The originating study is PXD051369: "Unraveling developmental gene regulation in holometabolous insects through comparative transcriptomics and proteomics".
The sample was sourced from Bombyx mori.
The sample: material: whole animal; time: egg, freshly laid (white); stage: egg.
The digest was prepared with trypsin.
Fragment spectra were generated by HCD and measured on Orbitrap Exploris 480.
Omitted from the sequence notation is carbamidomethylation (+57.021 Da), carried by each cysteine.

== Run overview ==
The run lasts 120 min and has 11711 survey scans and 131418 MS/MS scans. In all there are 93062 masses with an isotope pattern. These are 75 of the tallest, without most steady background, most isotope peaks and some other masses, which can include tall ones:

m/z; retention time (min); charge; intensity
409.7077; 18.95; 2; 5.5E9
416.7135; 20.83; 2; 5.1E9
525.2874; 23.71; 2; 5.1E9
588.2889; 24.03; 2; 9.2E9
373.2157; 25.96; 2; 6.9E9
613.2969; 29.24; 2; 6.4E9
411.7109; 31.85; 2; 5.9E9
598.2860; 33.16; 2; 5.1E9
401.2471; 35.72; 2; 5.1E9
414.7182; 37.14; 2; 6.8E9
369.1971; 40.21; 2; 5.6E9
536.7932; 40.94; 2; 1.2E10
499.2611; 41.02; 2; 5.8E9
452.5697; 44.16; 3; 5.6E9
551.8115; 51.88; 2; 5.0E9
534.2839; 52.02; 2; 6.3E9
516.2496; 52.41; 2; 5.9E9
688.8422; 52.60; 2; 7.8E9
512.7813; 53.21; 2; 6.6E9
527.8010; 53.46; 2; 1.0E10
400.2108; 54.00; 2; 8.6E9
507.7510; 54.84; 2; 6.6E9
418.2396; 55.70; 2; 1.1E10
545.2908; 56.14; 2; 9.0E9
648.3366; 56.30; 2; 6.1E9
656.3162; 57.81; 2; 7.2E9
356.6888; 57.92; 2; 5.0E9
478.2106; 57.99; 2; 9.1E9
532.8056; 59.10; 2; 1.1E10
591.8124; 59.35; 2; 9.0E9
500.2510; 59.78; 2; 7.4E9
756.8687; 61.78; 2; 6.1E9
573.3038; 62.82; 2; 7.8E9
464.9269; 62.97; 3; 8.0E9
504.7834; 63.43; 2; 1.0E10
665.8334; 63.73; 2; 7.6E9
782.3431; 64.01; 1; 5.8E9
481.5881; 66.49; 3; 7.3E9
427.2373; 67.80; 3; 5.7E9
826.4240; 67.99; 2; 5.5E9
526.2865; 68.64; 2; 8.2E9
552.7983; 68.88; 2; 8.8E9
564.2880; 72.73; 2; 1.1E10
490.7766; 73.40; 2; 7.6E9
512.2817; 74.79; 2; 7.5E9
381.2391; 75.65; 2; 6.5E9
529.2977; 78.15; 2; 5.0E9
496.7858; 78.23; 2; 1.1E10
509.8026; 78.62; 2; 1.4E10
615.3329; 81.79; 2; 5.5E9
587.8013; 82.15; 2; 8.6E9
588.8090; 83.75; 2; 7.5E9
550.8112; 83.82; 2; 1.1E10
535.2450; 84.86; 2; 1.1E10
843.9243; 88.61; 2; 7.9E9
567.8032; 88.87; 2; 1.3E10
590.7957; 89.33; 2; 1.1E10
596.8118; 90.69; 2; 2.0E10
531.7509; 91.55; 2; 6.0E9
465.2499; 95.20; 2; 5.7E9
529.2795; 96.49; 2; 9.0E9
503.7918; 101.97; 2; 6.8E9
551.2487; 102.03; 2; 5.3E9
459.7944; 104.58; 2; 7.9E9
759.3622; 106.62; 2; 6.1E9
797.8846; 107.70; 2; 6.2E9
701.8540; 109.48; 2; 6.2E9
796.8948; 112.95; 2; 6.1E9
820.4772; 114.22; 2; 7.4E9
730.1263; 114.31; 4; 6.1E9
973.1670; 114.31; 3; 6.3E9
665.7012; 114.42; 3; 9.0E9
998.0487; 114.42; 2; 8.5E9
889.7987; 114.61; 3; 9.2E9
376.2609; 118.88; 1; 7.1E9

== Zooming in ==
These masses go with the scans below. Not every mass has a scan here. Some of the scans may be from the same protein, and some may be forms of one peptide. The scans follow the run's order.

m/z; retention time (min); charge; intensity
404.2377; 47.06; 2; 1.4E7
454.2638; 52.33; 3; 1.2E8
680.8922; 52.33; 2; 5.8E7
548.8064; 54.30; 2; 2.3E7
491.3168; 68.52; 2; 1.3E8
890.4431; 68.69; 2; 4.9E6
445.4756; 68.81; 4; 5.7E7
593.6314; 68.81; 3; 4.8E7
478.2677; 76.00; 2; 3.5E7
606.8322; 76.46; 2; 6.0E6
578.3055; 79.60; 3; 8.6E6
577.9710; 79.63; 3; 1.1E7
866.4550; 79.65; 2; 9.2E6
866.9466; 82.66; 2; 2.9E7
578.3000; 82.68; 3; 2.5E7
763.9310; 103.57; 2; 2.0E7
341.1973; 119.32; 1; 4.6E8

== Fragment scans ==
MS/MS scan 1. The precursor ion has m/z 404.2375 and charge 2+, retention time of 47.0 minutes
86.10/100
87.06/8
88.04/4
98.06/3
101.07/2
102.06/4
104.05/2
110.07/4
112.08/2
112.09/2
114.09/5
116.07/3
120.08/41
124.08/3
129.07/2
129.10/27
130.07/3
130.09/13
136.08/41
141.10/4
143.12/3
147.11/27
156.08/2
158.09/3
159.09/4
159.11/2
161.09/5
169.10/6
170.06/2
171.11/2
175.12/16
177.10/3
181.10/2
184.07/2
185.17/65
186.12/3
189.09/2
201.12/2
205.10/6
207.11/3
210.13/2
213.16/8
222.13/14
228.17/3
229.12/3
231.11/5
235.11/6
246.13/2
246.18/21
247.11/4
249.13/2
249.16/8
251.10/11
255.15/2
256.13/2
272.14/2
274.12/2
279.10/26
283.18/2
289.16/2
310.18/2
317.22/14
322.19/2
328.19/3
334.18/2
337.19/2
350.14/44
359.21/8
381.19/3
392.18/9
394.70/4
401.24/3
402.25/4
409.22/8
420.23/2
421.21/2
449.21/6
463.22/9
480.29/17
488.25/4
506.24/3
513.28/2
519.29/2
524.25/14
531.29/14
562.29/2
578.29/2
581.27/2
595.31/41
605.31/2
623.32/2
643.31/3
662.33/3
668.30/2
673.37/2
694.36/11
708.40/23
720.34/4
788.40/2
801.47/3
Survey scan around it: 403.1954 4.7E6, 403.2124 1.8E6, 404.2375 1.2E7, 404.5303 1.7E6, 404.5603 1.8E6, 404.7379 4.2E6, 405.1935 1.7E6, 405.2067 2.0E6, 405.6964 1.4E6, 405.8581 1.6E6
What each peak is:
86.10  imm(L/I)
88.04  imm(D)
129.10  y1-H2O+
130.09  y1-NH3+
136.08  imm(Y)
143.12  AV-CO internal
147.11  y1+
171.11  AV internal
185.17  a2+
201.12  ID-CO internal
207.11  YA-CO internal
213.16  b2+
228.17  y2-H2O+
229.12  ID internal
235.11  YA internal
246.18  y2+
251.10  DY-CO internal
279.10  DY internal
310.18  b3-H2O+
317.22  y3+
328.19  b3+
350.14  DYA internal
392.18  IDY internal
449.21  DYAV internal
463.22  IDYA internal
480.29  y4+
562.29  b5+
578.29  y5-NH3+
595.31  y5+
708.40  y6+
Top hit: VIDYAVK
Est. probability: 99%
From: Electron transfer flavoprotein subunit beta (692811, Q2F6A1)

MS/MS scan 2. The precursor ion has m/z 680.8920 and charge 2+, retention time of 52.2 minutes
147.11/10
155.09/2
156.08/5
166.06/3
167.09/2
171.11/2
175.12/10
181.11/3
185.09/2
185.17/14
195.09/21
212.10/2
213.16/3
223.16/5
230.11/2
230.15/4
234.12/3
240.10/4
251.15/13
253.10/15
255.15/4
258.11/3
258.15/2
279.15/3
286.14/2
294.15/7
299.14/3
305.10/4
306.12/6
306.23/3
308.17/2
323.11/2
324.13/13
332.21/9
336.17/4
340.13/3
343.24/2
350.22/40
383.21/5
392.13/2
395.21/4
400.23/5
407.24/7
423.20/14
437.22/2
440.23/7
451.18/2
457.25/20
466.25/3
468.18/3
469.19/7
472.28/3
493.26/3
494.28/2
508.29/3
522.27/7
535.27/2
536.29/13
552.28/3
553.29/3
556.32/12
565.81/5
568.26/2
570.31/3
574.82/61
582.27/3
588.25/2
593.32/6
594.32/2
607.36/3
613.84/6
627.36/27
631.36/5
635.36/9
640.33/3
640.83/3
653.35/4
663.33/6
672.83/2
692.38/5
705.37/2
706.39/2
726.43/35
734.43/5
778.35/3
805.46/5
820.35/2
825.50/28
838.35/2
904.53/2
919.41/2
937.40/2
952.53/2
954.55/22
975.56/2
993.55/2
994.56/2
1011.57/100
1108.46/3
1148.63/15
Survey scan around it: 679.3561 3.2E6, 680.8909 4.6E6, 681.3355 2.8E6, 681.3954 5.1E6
What each peak is:
167.09  HG-CO internal
171.11  VA internal
175.12  y1+
185.17  a2+
195.09  HG internal
212.10  GPG internal
213.16  b2+
223.16  LH-CO internal
251.15  LH internal
286.14  GEV internal
306.12  HGE-H2O internal
308.17  LHG internal
324.13  HGE internal
332.21  b3-H2O+
350.22  b3+
383.21  y4-NH3+
400.23  y4+
407.24  b4+
423.20  HGEV internal
437.22  LHGE internal
440.23  y5-NH3+
457.25  y5+
508.29  a5+
536.29  b5+
556.32  y6+
565.81  y12-H2O++
574.82  y12++
607.36  a6+
627.36  y7+
631.36  y13++
635.36  b6+
726.43  y8+
734.43  b7+
805.46  b8+
825.50  y9+
904.53  b9+
954.55  y10+
993.55  y11-H2O+
994.56  y11-H2O+ isotope
1011.57  y11+
1148.63  y12+
Top hit: VLHGEVVAVGPGAR
Est. probability: 99%
From: 10 kDa heat shock protein, mitochondrial (A0A8R2ARM1)

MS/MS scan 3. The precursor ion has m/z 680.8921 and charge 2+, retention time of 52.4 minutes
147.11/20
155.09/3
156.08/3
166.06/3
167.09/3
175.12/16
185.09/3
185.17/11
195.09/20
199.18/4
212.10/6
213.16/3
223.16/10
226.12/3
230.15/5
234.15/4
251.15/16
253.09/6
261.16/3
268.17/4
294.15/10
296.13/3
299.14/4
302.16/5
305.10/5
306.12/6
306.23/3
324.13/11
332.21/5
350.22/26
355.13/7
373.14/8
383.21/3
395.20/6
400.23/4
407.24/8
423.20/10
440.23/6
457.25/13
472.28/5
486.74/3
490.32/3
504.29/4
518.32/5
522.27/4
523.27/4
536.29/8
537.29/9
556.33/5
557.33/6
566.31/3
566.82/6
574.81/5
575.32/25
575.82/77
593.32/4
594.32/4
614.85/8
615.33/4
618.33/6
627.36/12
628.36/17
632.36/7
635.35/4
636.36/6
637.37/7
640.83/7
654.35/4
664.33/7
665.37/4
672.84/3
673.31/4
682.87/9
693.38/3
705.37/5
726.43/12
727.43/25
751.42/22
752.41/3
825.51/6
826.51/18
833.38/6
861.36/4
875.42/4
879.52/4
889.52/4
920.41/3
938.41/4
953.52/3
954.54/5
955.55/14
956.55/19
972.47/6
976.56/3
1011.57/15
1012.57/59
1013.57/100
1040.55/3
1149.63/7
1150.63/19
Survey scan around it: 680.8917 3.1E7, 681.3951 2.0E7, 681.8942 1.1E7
Same precursor as scan 2 and at about the same time. Shared peaks include that scan's y5+, y6+, y7+, y8+, y9+, y10+, y11+ and y12++.
What each peak is:
175.12  y1+
185.17  a2+
213.16  b2+
332.21  b3-H2O+
350.22  b3+
383.21  y4-NH3+
400.23  y4+
407.24  b4+
440.23  y5-NH3+
457.25  y5+
472.28  b10-H2O++
536.29  b5+
556.33  y6+
566.31  y12-NH3++
574.81  y12++
627.36  y7+
635.35  b6+
726.43  y8+
825.51  y9+
954.54  y10+
1011.57  y11+
Top hit: VLHGEVVAVGPGAR
Est. probability: 99%
From: 10 kDa heat shock protein, mitochondrial (A0A8R2ARM1)

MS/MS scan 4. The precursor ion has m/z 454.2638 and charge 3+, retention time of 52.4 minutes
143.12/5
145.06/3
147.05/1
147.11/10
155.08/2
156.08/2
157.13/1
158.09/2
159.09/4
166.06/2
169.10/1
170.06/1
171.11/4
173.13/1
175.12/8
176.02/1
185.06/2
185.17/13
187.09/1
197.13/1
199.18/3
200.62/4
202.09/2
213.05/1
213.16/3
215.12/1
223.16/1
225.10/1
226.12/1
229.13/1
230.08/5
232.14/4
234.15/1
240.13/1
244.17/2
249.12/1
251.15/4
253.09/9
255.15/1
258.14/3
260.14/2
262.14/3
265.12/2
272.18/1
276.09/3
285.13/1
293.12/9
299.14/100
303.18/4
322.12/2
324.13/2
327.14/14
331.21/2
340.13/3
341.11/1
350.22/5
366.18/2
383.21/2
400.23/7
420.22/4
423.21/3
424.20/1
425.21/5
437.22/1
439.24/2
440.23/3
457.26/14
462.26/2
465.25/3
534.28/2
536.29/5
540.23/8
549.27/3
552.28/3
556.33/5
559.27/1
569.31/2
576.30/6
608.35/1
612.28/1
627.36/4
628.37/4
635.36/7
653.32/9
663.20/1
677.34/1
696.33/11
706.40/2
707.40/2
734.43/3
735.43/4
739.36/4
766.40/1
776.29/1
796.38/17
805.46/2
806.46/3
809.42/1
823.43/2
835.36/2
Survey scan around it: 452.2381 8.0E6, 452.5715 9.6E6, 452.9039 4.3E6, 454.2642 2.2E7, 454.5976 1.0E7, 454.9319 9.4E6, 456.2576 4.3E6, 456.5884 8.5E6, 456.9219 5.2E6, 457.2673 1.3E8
Same neutral mass as scan 3, in a different charge state and at about the same time. The peaks in common include that scan's b3+, b5+, b6+, y1+, y4+, y5+, y6+ and y7+.
What each peak is:
158.09  y1-NH3+
175.12  y1+
185.17  a2+
200.62  y4++
213.16  b2+
226.12  PGA internal
229.13  y5++
303.18  y3+
324.13  HGE internal
350.22  b3+
383.21  y4-NH3+
400.23  y4+
437.22  LHGE internal
440.23  y5-NH3+
457.26  y5+
536.29  b5+
556.33  y6+
627.36  y7+
635.36  b6+
734.43  b7+
805.46  b8+
Top hit: VLHGEVVAVGPGAR
Est. probability: 99%
From: 10 kDa heat shock protein, mitochondrial (A0A8R2ARM1)

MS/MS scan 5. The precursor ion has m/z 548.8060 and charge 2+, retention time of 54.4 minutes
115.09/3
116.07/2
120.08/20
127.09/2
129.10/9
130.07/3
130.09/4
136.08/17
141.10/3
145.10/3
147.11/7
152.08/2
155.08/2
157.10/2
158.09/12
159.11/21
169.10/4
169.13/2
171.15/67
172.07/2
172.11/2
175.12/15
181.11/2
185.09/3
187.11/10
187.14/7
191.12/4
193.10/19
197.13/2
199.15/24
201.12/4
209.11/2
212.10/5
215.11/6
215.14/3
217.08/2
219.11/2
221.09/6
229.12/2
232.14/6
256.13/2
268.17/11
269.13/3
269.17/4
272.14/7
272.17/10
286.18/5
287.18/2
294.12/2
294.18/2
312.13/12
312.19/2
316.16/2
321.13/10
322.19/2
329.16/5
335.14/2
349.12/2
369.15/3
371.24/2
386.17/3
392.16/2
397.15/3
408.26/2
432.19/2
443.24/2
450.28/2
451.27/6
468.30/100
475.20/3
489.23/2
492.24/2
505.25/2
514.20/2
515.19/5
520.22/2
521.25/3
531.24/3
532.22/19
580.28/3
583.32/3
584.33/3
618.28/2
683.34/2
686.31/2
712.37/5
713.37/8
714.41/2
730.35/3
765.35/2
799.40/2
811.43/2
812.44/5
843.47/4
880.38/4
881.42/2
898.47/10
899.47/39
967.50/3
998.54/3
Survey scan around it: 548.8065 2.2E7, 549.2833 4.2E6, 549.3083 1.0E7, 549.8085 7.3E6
What each peak is:
158.09  y1-NH3+
171.15  a2+
175.12  y1+
199.15  b2+
268.17  b3-H2O+
286.18  b3+
294.18  PPV internal
371.24  y3+
451.27  y4-NH3+
468.30  y4+
583.32  y5+
712.37  y6+
811.43  y7+
898.47  y8+
Top hit: VVSVEDPPVR
Est. probability: 99%
From: Electron transfer flavoprotein subunit beta (692811, Q2F6A1)

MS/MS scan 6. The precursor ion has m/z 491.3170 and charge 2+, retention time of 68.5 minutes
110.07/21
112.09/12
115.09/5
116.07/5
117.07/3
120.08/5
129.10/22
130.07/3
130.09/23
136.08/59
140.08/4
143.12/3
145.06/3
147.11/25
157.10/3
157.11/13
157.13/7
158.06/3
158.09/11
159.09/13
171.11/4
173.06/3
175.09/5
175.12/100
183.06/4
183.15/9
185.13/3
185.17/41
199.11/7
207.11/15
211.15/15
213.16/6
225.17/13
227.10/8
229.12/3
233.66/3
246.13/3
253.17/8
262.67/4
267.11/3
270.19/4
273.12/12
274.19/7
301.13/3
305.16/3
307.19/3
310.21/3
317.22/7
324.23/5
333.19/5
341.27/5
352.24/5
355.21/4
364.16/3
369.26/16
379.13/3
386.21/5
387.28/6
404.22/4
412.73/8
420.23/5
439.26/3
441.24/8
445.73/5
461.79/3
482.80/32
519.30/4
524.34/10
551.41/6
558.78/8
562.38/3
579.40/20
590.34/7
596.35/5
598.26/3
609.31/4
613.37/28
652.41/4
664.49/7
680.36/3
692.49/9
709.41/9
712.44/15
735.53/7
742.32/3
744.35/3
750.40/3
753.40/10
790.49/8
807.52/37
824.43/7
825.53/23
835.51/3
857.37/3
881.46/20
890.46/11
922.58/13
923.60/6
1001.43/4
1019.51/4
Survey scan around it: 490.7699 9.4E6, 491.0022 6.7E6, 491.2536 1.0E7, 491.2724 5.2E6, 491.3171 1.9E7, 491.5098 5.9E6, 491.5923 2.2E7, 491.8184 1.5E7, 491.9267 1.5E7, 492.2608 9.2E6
What each peak is:
112.09  imm(R-NH3)
157.11  y1-H2O+
158.09  y1-NH3+
175.12  y1+
233.66  b4++
253.17  b2-NH3+
270.19  b2+
273.12  y2-NH3+
307.19  y5++
310.21  LVP internal
341.27  a3+
352.24  b3-NH3+
369.26  b3+
386.21  y3-NH3+
439.26  PLLD internal
482.80  prec-NH3++
551.41  a5+
562.38  b5-NH3+
579.40  b5+
596.35  y5-NH3+
613.37  y5+
664.49  a6+
692.49  b6+
712.44  y6+
790.49  b7-NH3+
807.52  b7+
825.53  y7+
Top hit: RLVPLLDR
Est. probability: 99%
From: 10 kDa heat shock protein, mitochondrial (A0A8R2ARM1)

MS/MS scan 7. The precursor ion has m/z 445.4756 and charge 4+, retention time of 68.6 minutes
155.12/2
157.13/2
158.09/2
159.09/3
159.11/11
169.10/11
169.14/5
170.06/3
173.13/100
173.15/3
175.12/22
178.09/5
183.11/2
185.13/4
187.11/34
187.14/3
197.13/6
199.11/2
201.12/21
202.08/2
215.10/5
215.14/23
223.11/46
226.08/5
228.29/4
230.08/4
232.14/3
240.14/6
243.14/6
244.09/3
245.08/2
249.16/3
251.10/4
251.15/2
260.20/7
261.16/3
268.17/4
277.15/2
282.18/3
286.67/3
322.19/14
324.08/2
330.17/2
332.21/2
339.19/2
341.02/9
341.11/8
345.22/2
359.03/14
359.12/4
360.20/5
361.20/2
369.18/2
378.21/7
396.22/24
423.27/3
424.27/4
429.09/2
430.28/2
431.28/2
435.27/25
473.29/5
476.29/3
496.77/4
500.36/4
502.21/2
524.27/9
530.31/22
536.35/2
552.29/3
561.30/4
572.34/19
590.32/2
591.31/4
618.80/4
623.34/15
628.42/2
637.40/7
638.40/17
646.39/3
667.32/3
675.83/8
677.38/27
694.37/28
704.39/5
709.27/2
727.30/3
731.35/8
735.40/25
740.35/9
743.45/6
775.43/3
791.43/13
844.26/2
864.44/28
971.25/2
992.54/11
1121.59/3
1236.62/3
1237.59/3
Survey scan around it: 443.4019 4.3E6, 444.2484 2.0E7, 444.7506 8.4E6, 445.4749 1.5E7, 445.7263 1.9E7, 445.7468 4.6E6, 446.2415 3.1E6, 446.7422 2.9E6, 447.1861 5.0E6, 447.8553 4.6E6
What each peak is:
158.09  y1-NH3+
159.11  a2+
169.10  b2-H2O+
175.12  y1+
187.11  b2+
282.18  b3-H2O+
286.67  y4++
322.19  y2+
330.17  SLE internal
341.11  END-H2O internal
359.12  END internal
435.27  y3+
496.77  y7++
552.29  y8-H2O++
561.30  y8++
572.34  y4+
618.80  y9++
667.32  y10-NH3++
675.83  y10++
731.35  y11-H2O++
735.40  y5+
740.35  y11++
864.44  y6+
992.54  y7+
1121.59  y8+
Top hit: VSLENDEKEYHLFR
Est. probability: 99%
From: 10 kDa heat shock protein, mitochondrial (A0A8R2ARM1)

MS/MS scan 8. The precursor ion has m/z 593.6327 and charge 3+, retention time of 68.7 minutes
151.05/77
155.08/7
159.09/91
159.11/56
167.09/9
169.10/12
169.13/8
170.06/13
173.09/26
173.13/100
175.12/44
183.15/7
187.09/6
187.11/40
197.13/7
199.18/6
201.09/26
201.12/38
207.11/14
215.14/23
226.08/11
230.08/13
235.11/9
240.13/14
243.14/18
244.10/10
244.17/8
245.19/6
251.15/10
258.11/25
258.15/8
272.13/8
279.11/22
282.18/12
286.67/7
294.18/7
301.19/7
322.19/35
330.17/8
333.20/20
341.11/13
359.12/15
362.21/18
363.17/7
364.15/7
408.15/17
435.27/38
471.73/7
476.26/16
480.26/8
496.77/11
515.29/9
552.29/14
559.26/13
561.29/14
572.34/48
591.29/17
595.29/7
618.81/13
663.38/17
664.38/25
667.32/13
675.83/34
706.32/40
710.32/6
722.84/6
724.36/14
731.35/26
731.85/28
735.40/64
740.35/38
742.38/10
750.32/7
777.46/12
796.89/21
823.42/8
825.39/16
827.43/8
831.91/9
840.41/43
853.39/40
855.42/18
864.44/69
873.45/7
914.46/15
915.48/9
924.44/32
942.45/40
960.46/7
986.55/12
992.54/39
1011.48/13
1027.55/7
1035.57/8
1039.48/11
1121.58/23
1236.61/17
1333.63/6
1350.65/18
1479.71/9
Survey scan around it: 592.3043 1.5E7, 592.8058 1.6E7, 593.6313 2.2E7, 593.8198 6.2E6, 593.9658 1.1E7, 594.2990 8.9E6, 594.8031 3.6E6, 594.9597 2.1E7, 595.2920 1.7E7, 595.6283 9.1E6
The same neutral mass as scan 7, in a different charge state and at about the same time. The peaks in common include that scan's y6+, y7+, y7++, y8+, y8++, y9++, y10++ and y11++.
What each peak is:
159.11  a2+
169.10  b2-H2O+
173.13  SL-CO internal
175.12  y1+
187.11  b2+
201.12  SL internal
215.14  LE-CO internal
226.08  EN-H2O internal
230.08  ND internal
240.13  EK-H2O internal
243.14  LE internal
244.10  EN internal
251.15  HL internal
258.15  EK internal
282.18  b3-H2O+
286.67  y4++
322.19  y2+
330.17  SLE internal
341.11  END-H2O internal
359.12  END internal
435.27  y3+
496.77  y7++
552.29  y8-H2O++
561.29  y8++
572.34  y4+
618.81  y9++
667.32  y10-NH3++
675.83  y10++
731.35  y11-H2O++
731.85  y11-NH3++
735.40  y5+
740.35  y11++
796.89  y12++
840.41  y13++
864.44  y6+
992.54  y7+
1121.58  y8+
1236.61  y9+
1333.63  y10-NH3+
1350.65  y10+
1479.71  y11+
Top hit: VSLENDEKEYHLFR
Est. probability: 99%
From: 10 kDa heat shock protein, mitochondrial (A0A8R2ARM1)

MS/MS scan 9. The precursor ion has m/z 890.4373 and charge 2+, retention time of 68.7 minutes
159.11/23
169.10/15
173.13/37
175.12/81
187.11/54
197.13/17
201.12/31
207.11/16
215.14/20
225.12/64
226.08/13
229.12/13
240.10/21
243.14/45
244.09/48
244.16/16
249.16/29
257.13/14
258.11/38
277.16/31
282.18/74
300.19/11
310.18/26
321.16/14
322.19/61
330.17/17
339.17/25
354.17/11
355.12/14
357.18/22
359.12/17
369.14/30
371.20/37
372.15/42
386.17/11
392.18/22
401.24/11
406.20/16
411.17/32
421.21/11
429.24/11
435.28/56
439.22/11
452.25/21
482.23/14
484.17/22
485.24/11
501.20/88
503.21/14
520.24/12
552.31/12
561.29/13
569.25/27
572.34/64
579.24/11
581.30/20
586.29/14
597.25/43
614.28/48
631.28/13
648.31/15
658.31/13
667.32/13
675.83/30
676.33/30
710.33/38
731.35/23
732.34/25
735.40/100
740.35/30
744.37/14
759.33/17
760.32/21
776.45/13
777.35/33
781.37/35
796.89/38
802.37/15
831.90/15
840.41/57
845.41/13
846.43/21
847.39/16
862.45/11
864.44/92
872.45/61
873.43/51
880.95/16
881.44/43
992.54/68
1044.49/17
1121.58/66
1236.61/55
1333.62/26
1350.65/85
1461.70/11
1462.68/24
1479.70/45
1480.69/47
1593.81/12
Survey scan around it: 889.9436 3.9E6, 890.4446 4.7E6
What each peak is:
159.11  a2+
169.10  b2-H2O+
173.13  SL-CO internal
175.12  y1+
187.11  b2+
201.12  SL internal
215.14  LE-CO internal
225.12  LE-H2O internal
226.08  EN-H2O internal
243.14  LE internal
244.09  EN internal
282.18  b3-H2O+
300.19  b3+
322.19  y2+
330.17  SLE internal
339.17  LEN-H2O internal
357.18  LEN internal
359.12  END internal
401.24  a4+
421.21  KEY internal
429.24  b4+
435.28  y3+
561.29  y8++
572.34  y4+
658.31  b6+
667.32  y10-NH3++
675.83  y10++
676.33  y10++ isotope
731.35  y11-H2O++
735.40  y5+
740.35  y11++
796.89  y12++
831.90  y13-NH3++
840.41  y13++
846.43  y6-H2O+
864.44  y6+
880.95  prec-H2O++
881.44  prec-NH3++
992.54  y7+
1044.49  b9+
1121.58  y8+
1236.61  y9+
1333.62  y10-NH3+
1350.65  y10+
1461.70  y11-H2O+
1462.68  y11-NH3+
1479.70  y11+
1480.69  y11+ isotope
Top hit: VSLENDEKEYHLFR with an M+1 precursor
Est. probability: 90%
From: 10 kDa heat shock protein, mitochondrial (A0A8R2ARM1)

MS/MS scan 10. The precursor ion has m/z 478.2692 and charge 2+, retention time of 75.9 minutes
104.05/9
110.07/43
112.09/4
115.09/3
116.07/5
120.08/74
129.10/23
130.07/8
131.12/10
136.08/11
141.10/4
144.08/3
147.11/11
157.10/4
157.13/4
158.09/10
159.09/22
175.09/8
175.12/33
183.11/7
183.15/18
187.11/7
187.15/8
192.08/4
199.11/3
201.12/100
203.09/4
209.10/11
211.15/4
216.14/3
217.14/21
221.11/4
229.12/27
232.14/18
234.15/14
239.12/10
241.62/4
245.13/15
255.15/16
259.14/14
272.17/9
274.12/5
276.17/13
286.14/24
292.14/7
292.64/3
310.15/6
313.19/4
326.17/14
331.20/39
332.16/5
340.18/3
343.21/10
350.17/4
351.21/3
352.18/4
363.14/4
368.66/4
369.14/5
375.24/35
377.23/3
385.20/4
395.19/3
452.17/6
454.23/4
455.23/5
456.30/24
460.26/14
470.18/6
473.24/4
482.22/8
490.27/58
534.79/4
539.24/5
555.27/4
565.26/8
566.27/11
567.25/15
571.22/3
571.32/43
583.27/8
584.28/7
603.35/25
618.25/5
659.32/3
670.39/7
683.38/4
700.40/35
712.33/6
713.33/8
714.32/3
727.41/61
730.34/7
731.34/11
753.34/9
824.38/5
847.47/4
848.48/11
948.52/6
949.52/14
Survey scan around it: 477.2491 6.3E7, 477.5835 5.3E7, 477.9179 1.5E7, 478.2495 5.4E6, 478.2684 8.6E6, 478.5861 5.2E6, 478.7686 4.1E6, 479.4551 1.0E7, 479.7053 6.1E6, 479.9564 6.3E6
What each peak is:
112.09  imm(R-NH3)
158.09  y1-NH3+
175.12  y1+
201.12  a2+
229.12  b2+
255.15  y2-NH3+
272.17  y2+
286.14  b3+
343.21  y3+
456.30  y4+
482.22  b5-H2O+
571.32  y5+
670.39  y6+
727.41  y7+
Top hit: DLGVDLAPR
Est. probability: 99%
From: Electron transfer flavoprotein subunit beta (692811, Q2F6A1)
Probable co-eluting peptide: LCAHTFPLDVTR [z=3] - b2+ 274.12, y2+ 276.17, y3+ 375.24, y4+ 490.27, b5+ 583.27, y5+ 603.35, y6+ 700.40, b6+ 730.34, y8+ 948.52

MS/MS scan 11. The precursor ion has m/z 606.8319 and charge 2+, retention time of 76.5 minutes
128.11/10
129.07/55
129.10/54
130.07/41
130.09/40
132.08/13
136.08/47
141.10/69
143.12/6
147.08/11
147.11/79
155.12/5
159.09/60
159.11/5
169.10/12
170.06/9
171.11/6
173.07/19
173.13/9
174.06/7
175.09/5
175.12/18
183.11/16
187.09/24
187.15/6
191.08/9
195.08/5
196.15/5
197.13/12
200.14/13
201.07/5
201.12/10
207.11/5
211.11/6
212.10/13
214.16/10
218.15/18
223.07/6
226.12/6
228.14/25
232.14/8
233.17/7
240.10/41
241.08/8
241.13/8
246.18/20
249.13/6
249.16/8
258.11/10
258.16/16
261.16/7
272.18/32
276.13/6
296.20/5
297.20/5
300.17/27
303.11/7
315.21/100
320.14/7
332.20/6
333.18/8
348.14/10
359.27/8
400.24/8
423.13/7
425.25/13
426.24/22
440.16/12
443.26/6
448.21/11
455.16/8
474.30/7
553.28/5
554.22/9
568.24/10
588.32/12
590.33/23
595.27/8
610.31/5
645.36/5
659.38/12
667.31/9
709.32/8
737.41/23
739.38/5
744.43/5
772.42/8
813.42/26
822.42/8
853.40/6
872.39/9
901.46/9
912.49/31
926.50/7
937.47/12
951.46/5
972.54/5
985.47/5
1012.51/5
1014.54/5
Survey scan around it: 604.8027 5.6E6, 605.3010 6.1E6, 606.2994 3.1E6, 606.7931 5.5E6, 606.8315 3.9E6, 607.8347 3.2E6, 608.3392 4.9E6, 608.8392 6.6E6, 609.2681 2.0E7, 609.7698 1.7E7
What each peak is: no assignments
Top hit: no peptide assigned

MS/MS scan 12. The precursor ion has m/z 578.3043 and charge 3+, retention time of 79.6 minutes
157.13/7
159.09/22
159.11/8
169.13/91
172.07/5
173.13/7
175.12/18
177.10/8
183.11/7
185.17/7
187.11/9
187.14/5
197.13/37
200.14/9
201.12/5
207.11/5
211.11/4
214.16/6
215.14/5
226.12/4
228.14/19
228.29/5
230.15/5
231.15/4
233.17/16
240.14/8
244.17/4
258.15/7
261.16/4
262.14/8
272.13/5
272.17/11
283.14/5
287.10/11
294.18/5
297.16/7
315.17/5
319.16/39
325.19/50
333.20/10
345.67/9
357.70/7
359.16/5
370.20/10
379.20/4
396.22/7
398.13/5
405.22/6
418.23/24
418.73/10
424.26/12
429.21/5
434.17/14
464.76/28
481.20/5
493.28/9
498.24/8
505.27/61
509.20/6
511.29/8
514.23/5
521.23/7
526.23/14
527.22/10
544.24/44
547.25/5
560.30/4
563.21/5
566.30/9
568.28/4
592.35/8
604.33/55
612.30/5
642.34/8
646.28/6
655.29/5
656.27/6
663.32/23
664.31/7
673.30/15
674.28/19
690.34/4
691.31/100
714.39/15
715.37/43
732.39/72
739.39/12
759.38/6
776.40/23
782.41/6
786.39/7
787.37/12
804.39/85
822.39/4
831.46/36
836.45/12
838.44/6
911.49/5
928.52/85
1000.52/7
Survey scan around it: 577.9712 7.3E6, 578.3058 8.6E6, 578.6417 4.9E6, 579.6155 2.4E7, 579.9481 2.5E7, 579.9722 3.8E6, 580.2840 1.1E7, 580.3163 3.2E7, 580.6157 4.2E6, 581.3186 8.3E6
What each peak is:
159.11  VS-CO internal
169.13  PV-CO internal
172.07  NG internal
187.11  VS internal
197.13  PV internal
200.14  VQ-CO internal
228.14  VQ internal
230.15  a2+
240.14  b2-H2O+
258.15  b2+
262.14  y2+
272.13  VGD internal
287.10  NGD internal
297.16  QVS-H2O internal
315.17  QVS internal
319.16  y3+
325.19  PVQ internal
357.70  y7-H2O++
359.16  SVGD internal
418.23  y4+
424.26  PVQV internal
429.21  b4+
434.17  NGDF internal
464.76  y9++
505.27  y5+
511.29  PVQVS internal
526.23  b5-H2O+
544.24  b5+
604.33  y6+
663.32  a6+
673.30  b6-H2O+
674.28  b6-NH3+
691.31  b6+
714.39  y7-H2O+
715.37  y7-NH3+
732.39  y7+
776.40  a7+
786.39  b7-H2O+
787.37  b7-NH3+
804.39  b7+
831.46  y8+
911.49  y9-NH3+
928.52  y9+
1000.52  b9+
Top hit: KENGDFIPVQVSVGDK with an M+1 precursor
Est. probability: 99%
From: 10 kDa heat shock protein, mitochondrial (A0A8R2ARM1)

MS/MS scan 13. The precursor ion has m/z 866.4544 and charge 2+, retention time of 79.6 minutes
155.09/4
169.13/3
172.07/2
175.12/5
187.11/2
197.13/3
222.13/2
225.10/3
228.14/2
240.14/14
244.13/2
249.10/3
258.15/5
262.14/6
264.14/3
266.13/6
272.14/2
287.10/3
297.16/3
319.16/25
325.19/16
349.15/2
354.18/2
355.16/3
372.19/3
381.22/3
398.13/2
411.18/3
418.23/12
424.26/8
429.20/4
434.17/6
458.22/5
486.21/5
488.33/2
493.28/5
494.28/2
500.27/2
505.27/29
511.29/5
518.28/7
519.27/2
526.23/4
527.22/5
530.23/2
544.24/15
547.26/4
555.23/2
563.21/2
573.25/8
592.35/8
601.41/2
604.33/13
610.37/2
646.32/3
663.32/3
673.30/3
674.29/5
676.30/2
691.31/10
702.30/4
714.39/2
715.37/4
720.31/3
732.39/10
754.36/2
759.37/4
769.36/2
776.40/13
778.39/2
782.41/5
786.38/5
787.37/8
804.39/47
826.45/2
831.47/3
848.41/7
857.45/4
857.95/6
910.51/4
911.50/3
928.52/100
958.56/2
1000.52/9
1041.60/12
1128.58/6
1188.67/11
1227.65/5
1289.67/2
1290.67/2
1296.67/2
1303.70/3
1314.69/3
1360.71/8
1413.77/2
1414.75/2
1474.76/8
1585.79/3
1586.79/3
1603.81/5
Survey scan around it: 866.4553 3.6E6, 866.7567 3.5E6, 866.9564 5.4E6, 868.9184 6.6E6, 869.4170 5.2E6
What each peak is:
169.13  PV-CO internal
172.07  NG internal
187.11  VS internal
197.13  PV internal
228.14  VQ internal
240.14  b2-H2O+
244.13  y2-H2O+
258.15  b2+
262.14  y2+
287.10  NGD internal
319.16  y3+
325.19  PVQ internal
354.18  b3-H2O+
355.16  b3-NH3+
372.19  b3+
418.23  y4+
424.26  PVQV internal
434.17  NGDF internal
505.27  y5+
511.29  PVQVS internal
526.23  b5-H2O+
527.22  b5-NH3+
544.24  b5+
604.33  y6+
663.32  a6+
673.30  b6-H2O+
674.29  b6-NH3+
691.31  b6+
714.39  y7-H2O+
715.37  y7-NH3+
732.39  y7+
776.40  a7+
786.38  b7-H2O+
787.37  b7-NH3+
804.39  b7+
857.45  prec-H2O++
857.95  prec-NH3++
910.51  y9-H2O+
911.50  y9-NH3+
928.52  y9+
1000.52  b9+
1041.60  y10+
1128.58  b10+
1188.67  y11+
1227.65  b11+
1296.67  b12-H2O+
1303.70  y12+
1314.69  b12+
1360.71  y13+
1474.76  y14+
1585.79  b15+
1586.79  y15-NH3+
1603.81  y15+
Top hit: KENGDFIPVQVSVGDK
Est. probability: 99%
From: 10 kDa heat shock protein, mitochondrial (A0A8R2ARM1)

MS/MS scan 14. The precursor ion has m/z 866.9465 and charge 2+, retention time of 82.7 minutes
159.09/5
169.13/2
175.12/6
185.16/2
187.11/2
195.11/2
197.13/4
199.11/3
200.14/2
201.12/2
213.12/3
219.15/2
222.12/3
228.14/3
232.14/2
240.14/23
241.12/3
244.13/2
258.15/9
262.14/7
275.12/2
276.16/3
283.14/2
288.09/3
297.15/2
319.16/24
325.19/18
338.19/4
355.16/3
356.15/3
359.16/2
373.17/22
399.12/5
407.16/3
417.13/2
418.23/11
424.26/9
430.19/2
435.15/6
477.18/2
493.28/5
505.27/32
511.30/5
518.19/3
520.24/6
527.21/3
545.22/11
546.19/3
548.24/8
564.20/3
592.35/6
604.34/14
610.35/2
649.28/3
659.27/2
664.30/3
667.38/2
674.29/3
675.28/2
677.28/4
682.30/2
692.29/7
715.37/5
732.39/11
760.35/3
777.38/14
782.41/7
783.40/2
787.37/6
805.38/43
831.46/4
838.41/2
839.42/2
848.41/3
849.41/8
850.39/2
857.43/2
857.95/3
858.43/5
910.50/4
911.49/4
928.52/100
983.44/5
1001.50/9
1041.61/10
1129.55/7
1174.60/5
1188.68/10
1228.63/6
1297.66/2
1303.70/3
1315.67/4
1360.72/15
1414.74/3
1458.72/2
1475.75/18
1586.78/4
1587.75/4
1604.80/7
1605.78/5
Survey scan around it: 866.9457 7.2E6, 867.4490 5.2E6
Against scan 13, this peptide measures about 0.98 Da heavier. Shared peaks include scan 13's y5+, y6+, y7+, y9+, y10+, y11+, y12+ and y13+. Moved by the same mass: that scan's b3+ to 373.17, b5+ to 545.22, b6+ to 692.29, b7+ to 805.38, b9+ to 1001.50.
What each peak is:
197.13  PV internal
200.14  VQ-CO internal
228.14  VQ internal
240.14  b2-H2O+
241.12  b2-NH3+
244.13  y2-H2O+
258.15  b2+
262.14  y2+
288.09  N[Deamidated]GD internal
319.16  y3+
325.19  PVQ internal
355.16  b3-H2O+
356.15  b3-NH3+
359.16  SVGD internal
373.17  b3+
417.13  EN[Deamidated]GD internal
418.23  y4+
424.26  PVQV internal
430.19  b4+
435.15  N[Deamidated]GDF internal
505.27  y5+
527.21  b5-H2O+
545.22  b5+
604.34  y6+
664.30  a6+
674.29  b6-H2O+
692.29  b6+
715.37  y7-NH3+
732.39  y7+
777.38  a7+
787.37  b7-H2O+
805.38  b7+
831.46  y8+
857.95  prec-H2O++
858.43  prec-NH3++
910.50  y9-H2O+
911.49  y9-NH3+
928.52  y9+
1001.50  b9+
1041.61  y10+
1129.55  b10+
1188.68  y11+
1228.63  b11+
1297.66  b12-H2O+
1303.70  y12+
1315.67  b12+
1360.72  y13+
1414.74  b13+
1458.72  y14-NH3+
1475.75  y14+
1586.78  b15+
1587.75  y15-NH3+
1604.80  y15+
Top hit: KEN[Deamidated]GDFIPVQVSVGDK
Est. probability: 99%
From: 10 kDa heat shock protein, mitochondrial (A0A8R2ARM1)

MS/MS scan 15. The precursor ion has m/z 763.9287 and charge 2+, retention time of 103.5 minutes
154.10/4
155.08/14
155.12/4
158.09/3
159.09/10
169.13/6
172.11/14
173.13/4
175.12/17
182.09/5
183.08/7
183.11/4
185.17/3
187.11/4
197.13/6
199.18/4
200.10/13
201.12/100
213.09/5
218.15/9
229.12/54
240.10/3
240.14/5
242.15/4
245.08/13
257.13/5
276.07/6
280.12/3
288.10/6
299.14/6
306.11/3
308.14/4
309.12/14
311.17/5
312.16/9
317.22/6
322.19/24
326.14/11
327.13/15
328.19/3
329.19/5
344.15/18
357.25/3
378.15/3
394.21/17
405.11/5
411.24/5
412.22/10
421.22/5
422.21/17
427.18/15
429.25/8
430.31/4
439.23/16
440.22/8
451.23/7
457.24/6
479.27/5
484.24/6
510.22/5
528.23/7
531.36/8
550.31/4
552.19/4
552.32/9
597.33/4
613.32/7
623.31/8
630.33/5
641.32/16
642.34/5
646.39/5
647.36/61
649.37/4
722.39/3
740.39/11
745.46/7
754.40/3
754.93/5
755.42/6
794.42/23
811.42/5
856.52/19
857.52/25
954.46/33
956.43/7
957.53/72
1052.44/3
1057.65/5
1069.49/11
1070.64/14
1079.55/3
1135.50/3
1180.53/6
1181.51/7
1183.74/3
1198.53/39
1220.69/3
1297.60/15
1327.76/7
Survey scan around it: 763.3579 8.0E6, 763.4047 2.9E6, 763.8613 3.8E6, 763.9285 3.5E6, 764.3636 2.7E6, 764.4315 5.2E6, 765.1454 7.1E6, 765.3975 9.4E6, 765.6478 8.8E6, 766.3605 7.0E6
What each peak is:
172.11  a2+
182.09  b2-H2O+
183.08  b2-NH3+
200.10  b2+
201.12  y2-NH3+
218.15  y2+
240.10  b3-NH3+
257.13  b3+
312.16  PDV internal
317.22  y3+
327.13  b4-NH3+
329.19  AGSI internal
427.18  PDVD internal
430.31  y4+
439.23  b5-H2O+
440.22  b5-NH3+
457.24  b5+
479.27  y9++
528.23  PDVDT internal
531.36  y5+
552.32  b6-H2O+
641.32  PDVDTL internal
646.39  y6+
649.37  b7-H2O+
745.46  y7+
754.93  prec-H2O++
755.42  prec-NH3++
957.53  y9+
1079.55  b11-H2O+
1327.76  y13+
Top hit: QAGSIIPDVDTLVAK
Est. probability: 99%
From: Electron transfer flavoprotein subunit beta (692811, Q2F6A1)

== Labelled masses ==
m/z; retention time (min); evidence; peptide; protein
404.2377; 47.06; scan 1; VIDYAVK; Electron transfer flavoprotein subunit beta (Q2F6A1)
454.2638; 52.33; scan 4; VLHGEVVAVGPGAR; 10 kDa heat shock protein, mitochondrial (A0A8R2ARM1)
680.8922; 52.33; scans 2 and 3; VLHGEVVAVGPGAR; 10 kDa heat shock protein, mitochondrial (A0A8R2ARM1)
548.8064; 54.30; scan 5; VVSVEDPPVR; Electron transfer flavoprotein subunit beta (Q2F6A1)
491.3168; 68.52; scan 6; RLVPLLDR; 10 kDa heat shock protein, mitochondrial (A0A8R2ARM1)
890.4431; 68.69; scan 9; VSLENDEKEYHLFR with an M+1 precursor; 10 kDa heat shock protein, mitochondrial (A0A8R2ARM1)
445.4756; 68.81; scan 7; VSLENDEKEYHLFR; 10 kDa heat shock protein, mitochondrial (A0A8R2ARM1)
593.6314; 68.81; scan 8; VSLENDEKEYHLFR; 10 kDa heat shock protein, mitochondrial (A0A8R2ARM1)
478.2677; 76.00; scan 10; DLGVDLAPR; Electron transfer flavoprotein subunit beta (Q2F6A1)
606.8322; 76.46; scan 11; unknown; -
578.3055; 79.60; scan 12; KENGDFIPVQVSVGDK with an M+1 precursor; 10 kDa heat shock protein, mitochondrial (A0A8R2ARM1)
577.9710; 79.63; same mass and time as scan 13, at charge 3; KENGDFIPVQVSVGDK; 10 kDa heat shock protein, mitochondrial (A0A8R2ARM1)
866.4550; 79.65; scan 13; KENGDFIPVQVSVGDK; 10 kDa heat shock protein, mitochondrial (A0A8R2ARM1)
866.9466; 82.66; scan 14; KEN[Deamidated]GDFIPVQVSVGDK; 10 kDa heat shock protein, mitochondrial (A0A8R2ARM1)
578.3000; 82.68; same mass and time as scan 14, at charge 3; KEN[Deamidated]GDFIPVQVSVGDK; 10 kDa heat shock protein, mitochondrial (A0A8R2ARM1)
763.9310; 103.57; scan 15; QAGSIIPDVDTLVAK; Electron transfer flavoprotein subunit beta (Q2F6A1)
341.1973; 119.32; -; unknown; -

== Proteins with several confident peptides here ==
- Scans 1, 5, 10 and 15: 4 peptides of Electron transfer flavoprotein subunit beta (692811, Q2F6A1). These scans cover residues 11-17, 211-219 and 222-246 of its 253 residues.
- Scans 2, 3, 4, 6, 7, 8, 9, 12, 13 and 14: 4 peptides of 10 kDa heat shock protein, mitochondrial (A0A8R2ARM1). These scans cover residues 7-14, 40-69 and 80-93 of its 103 residues.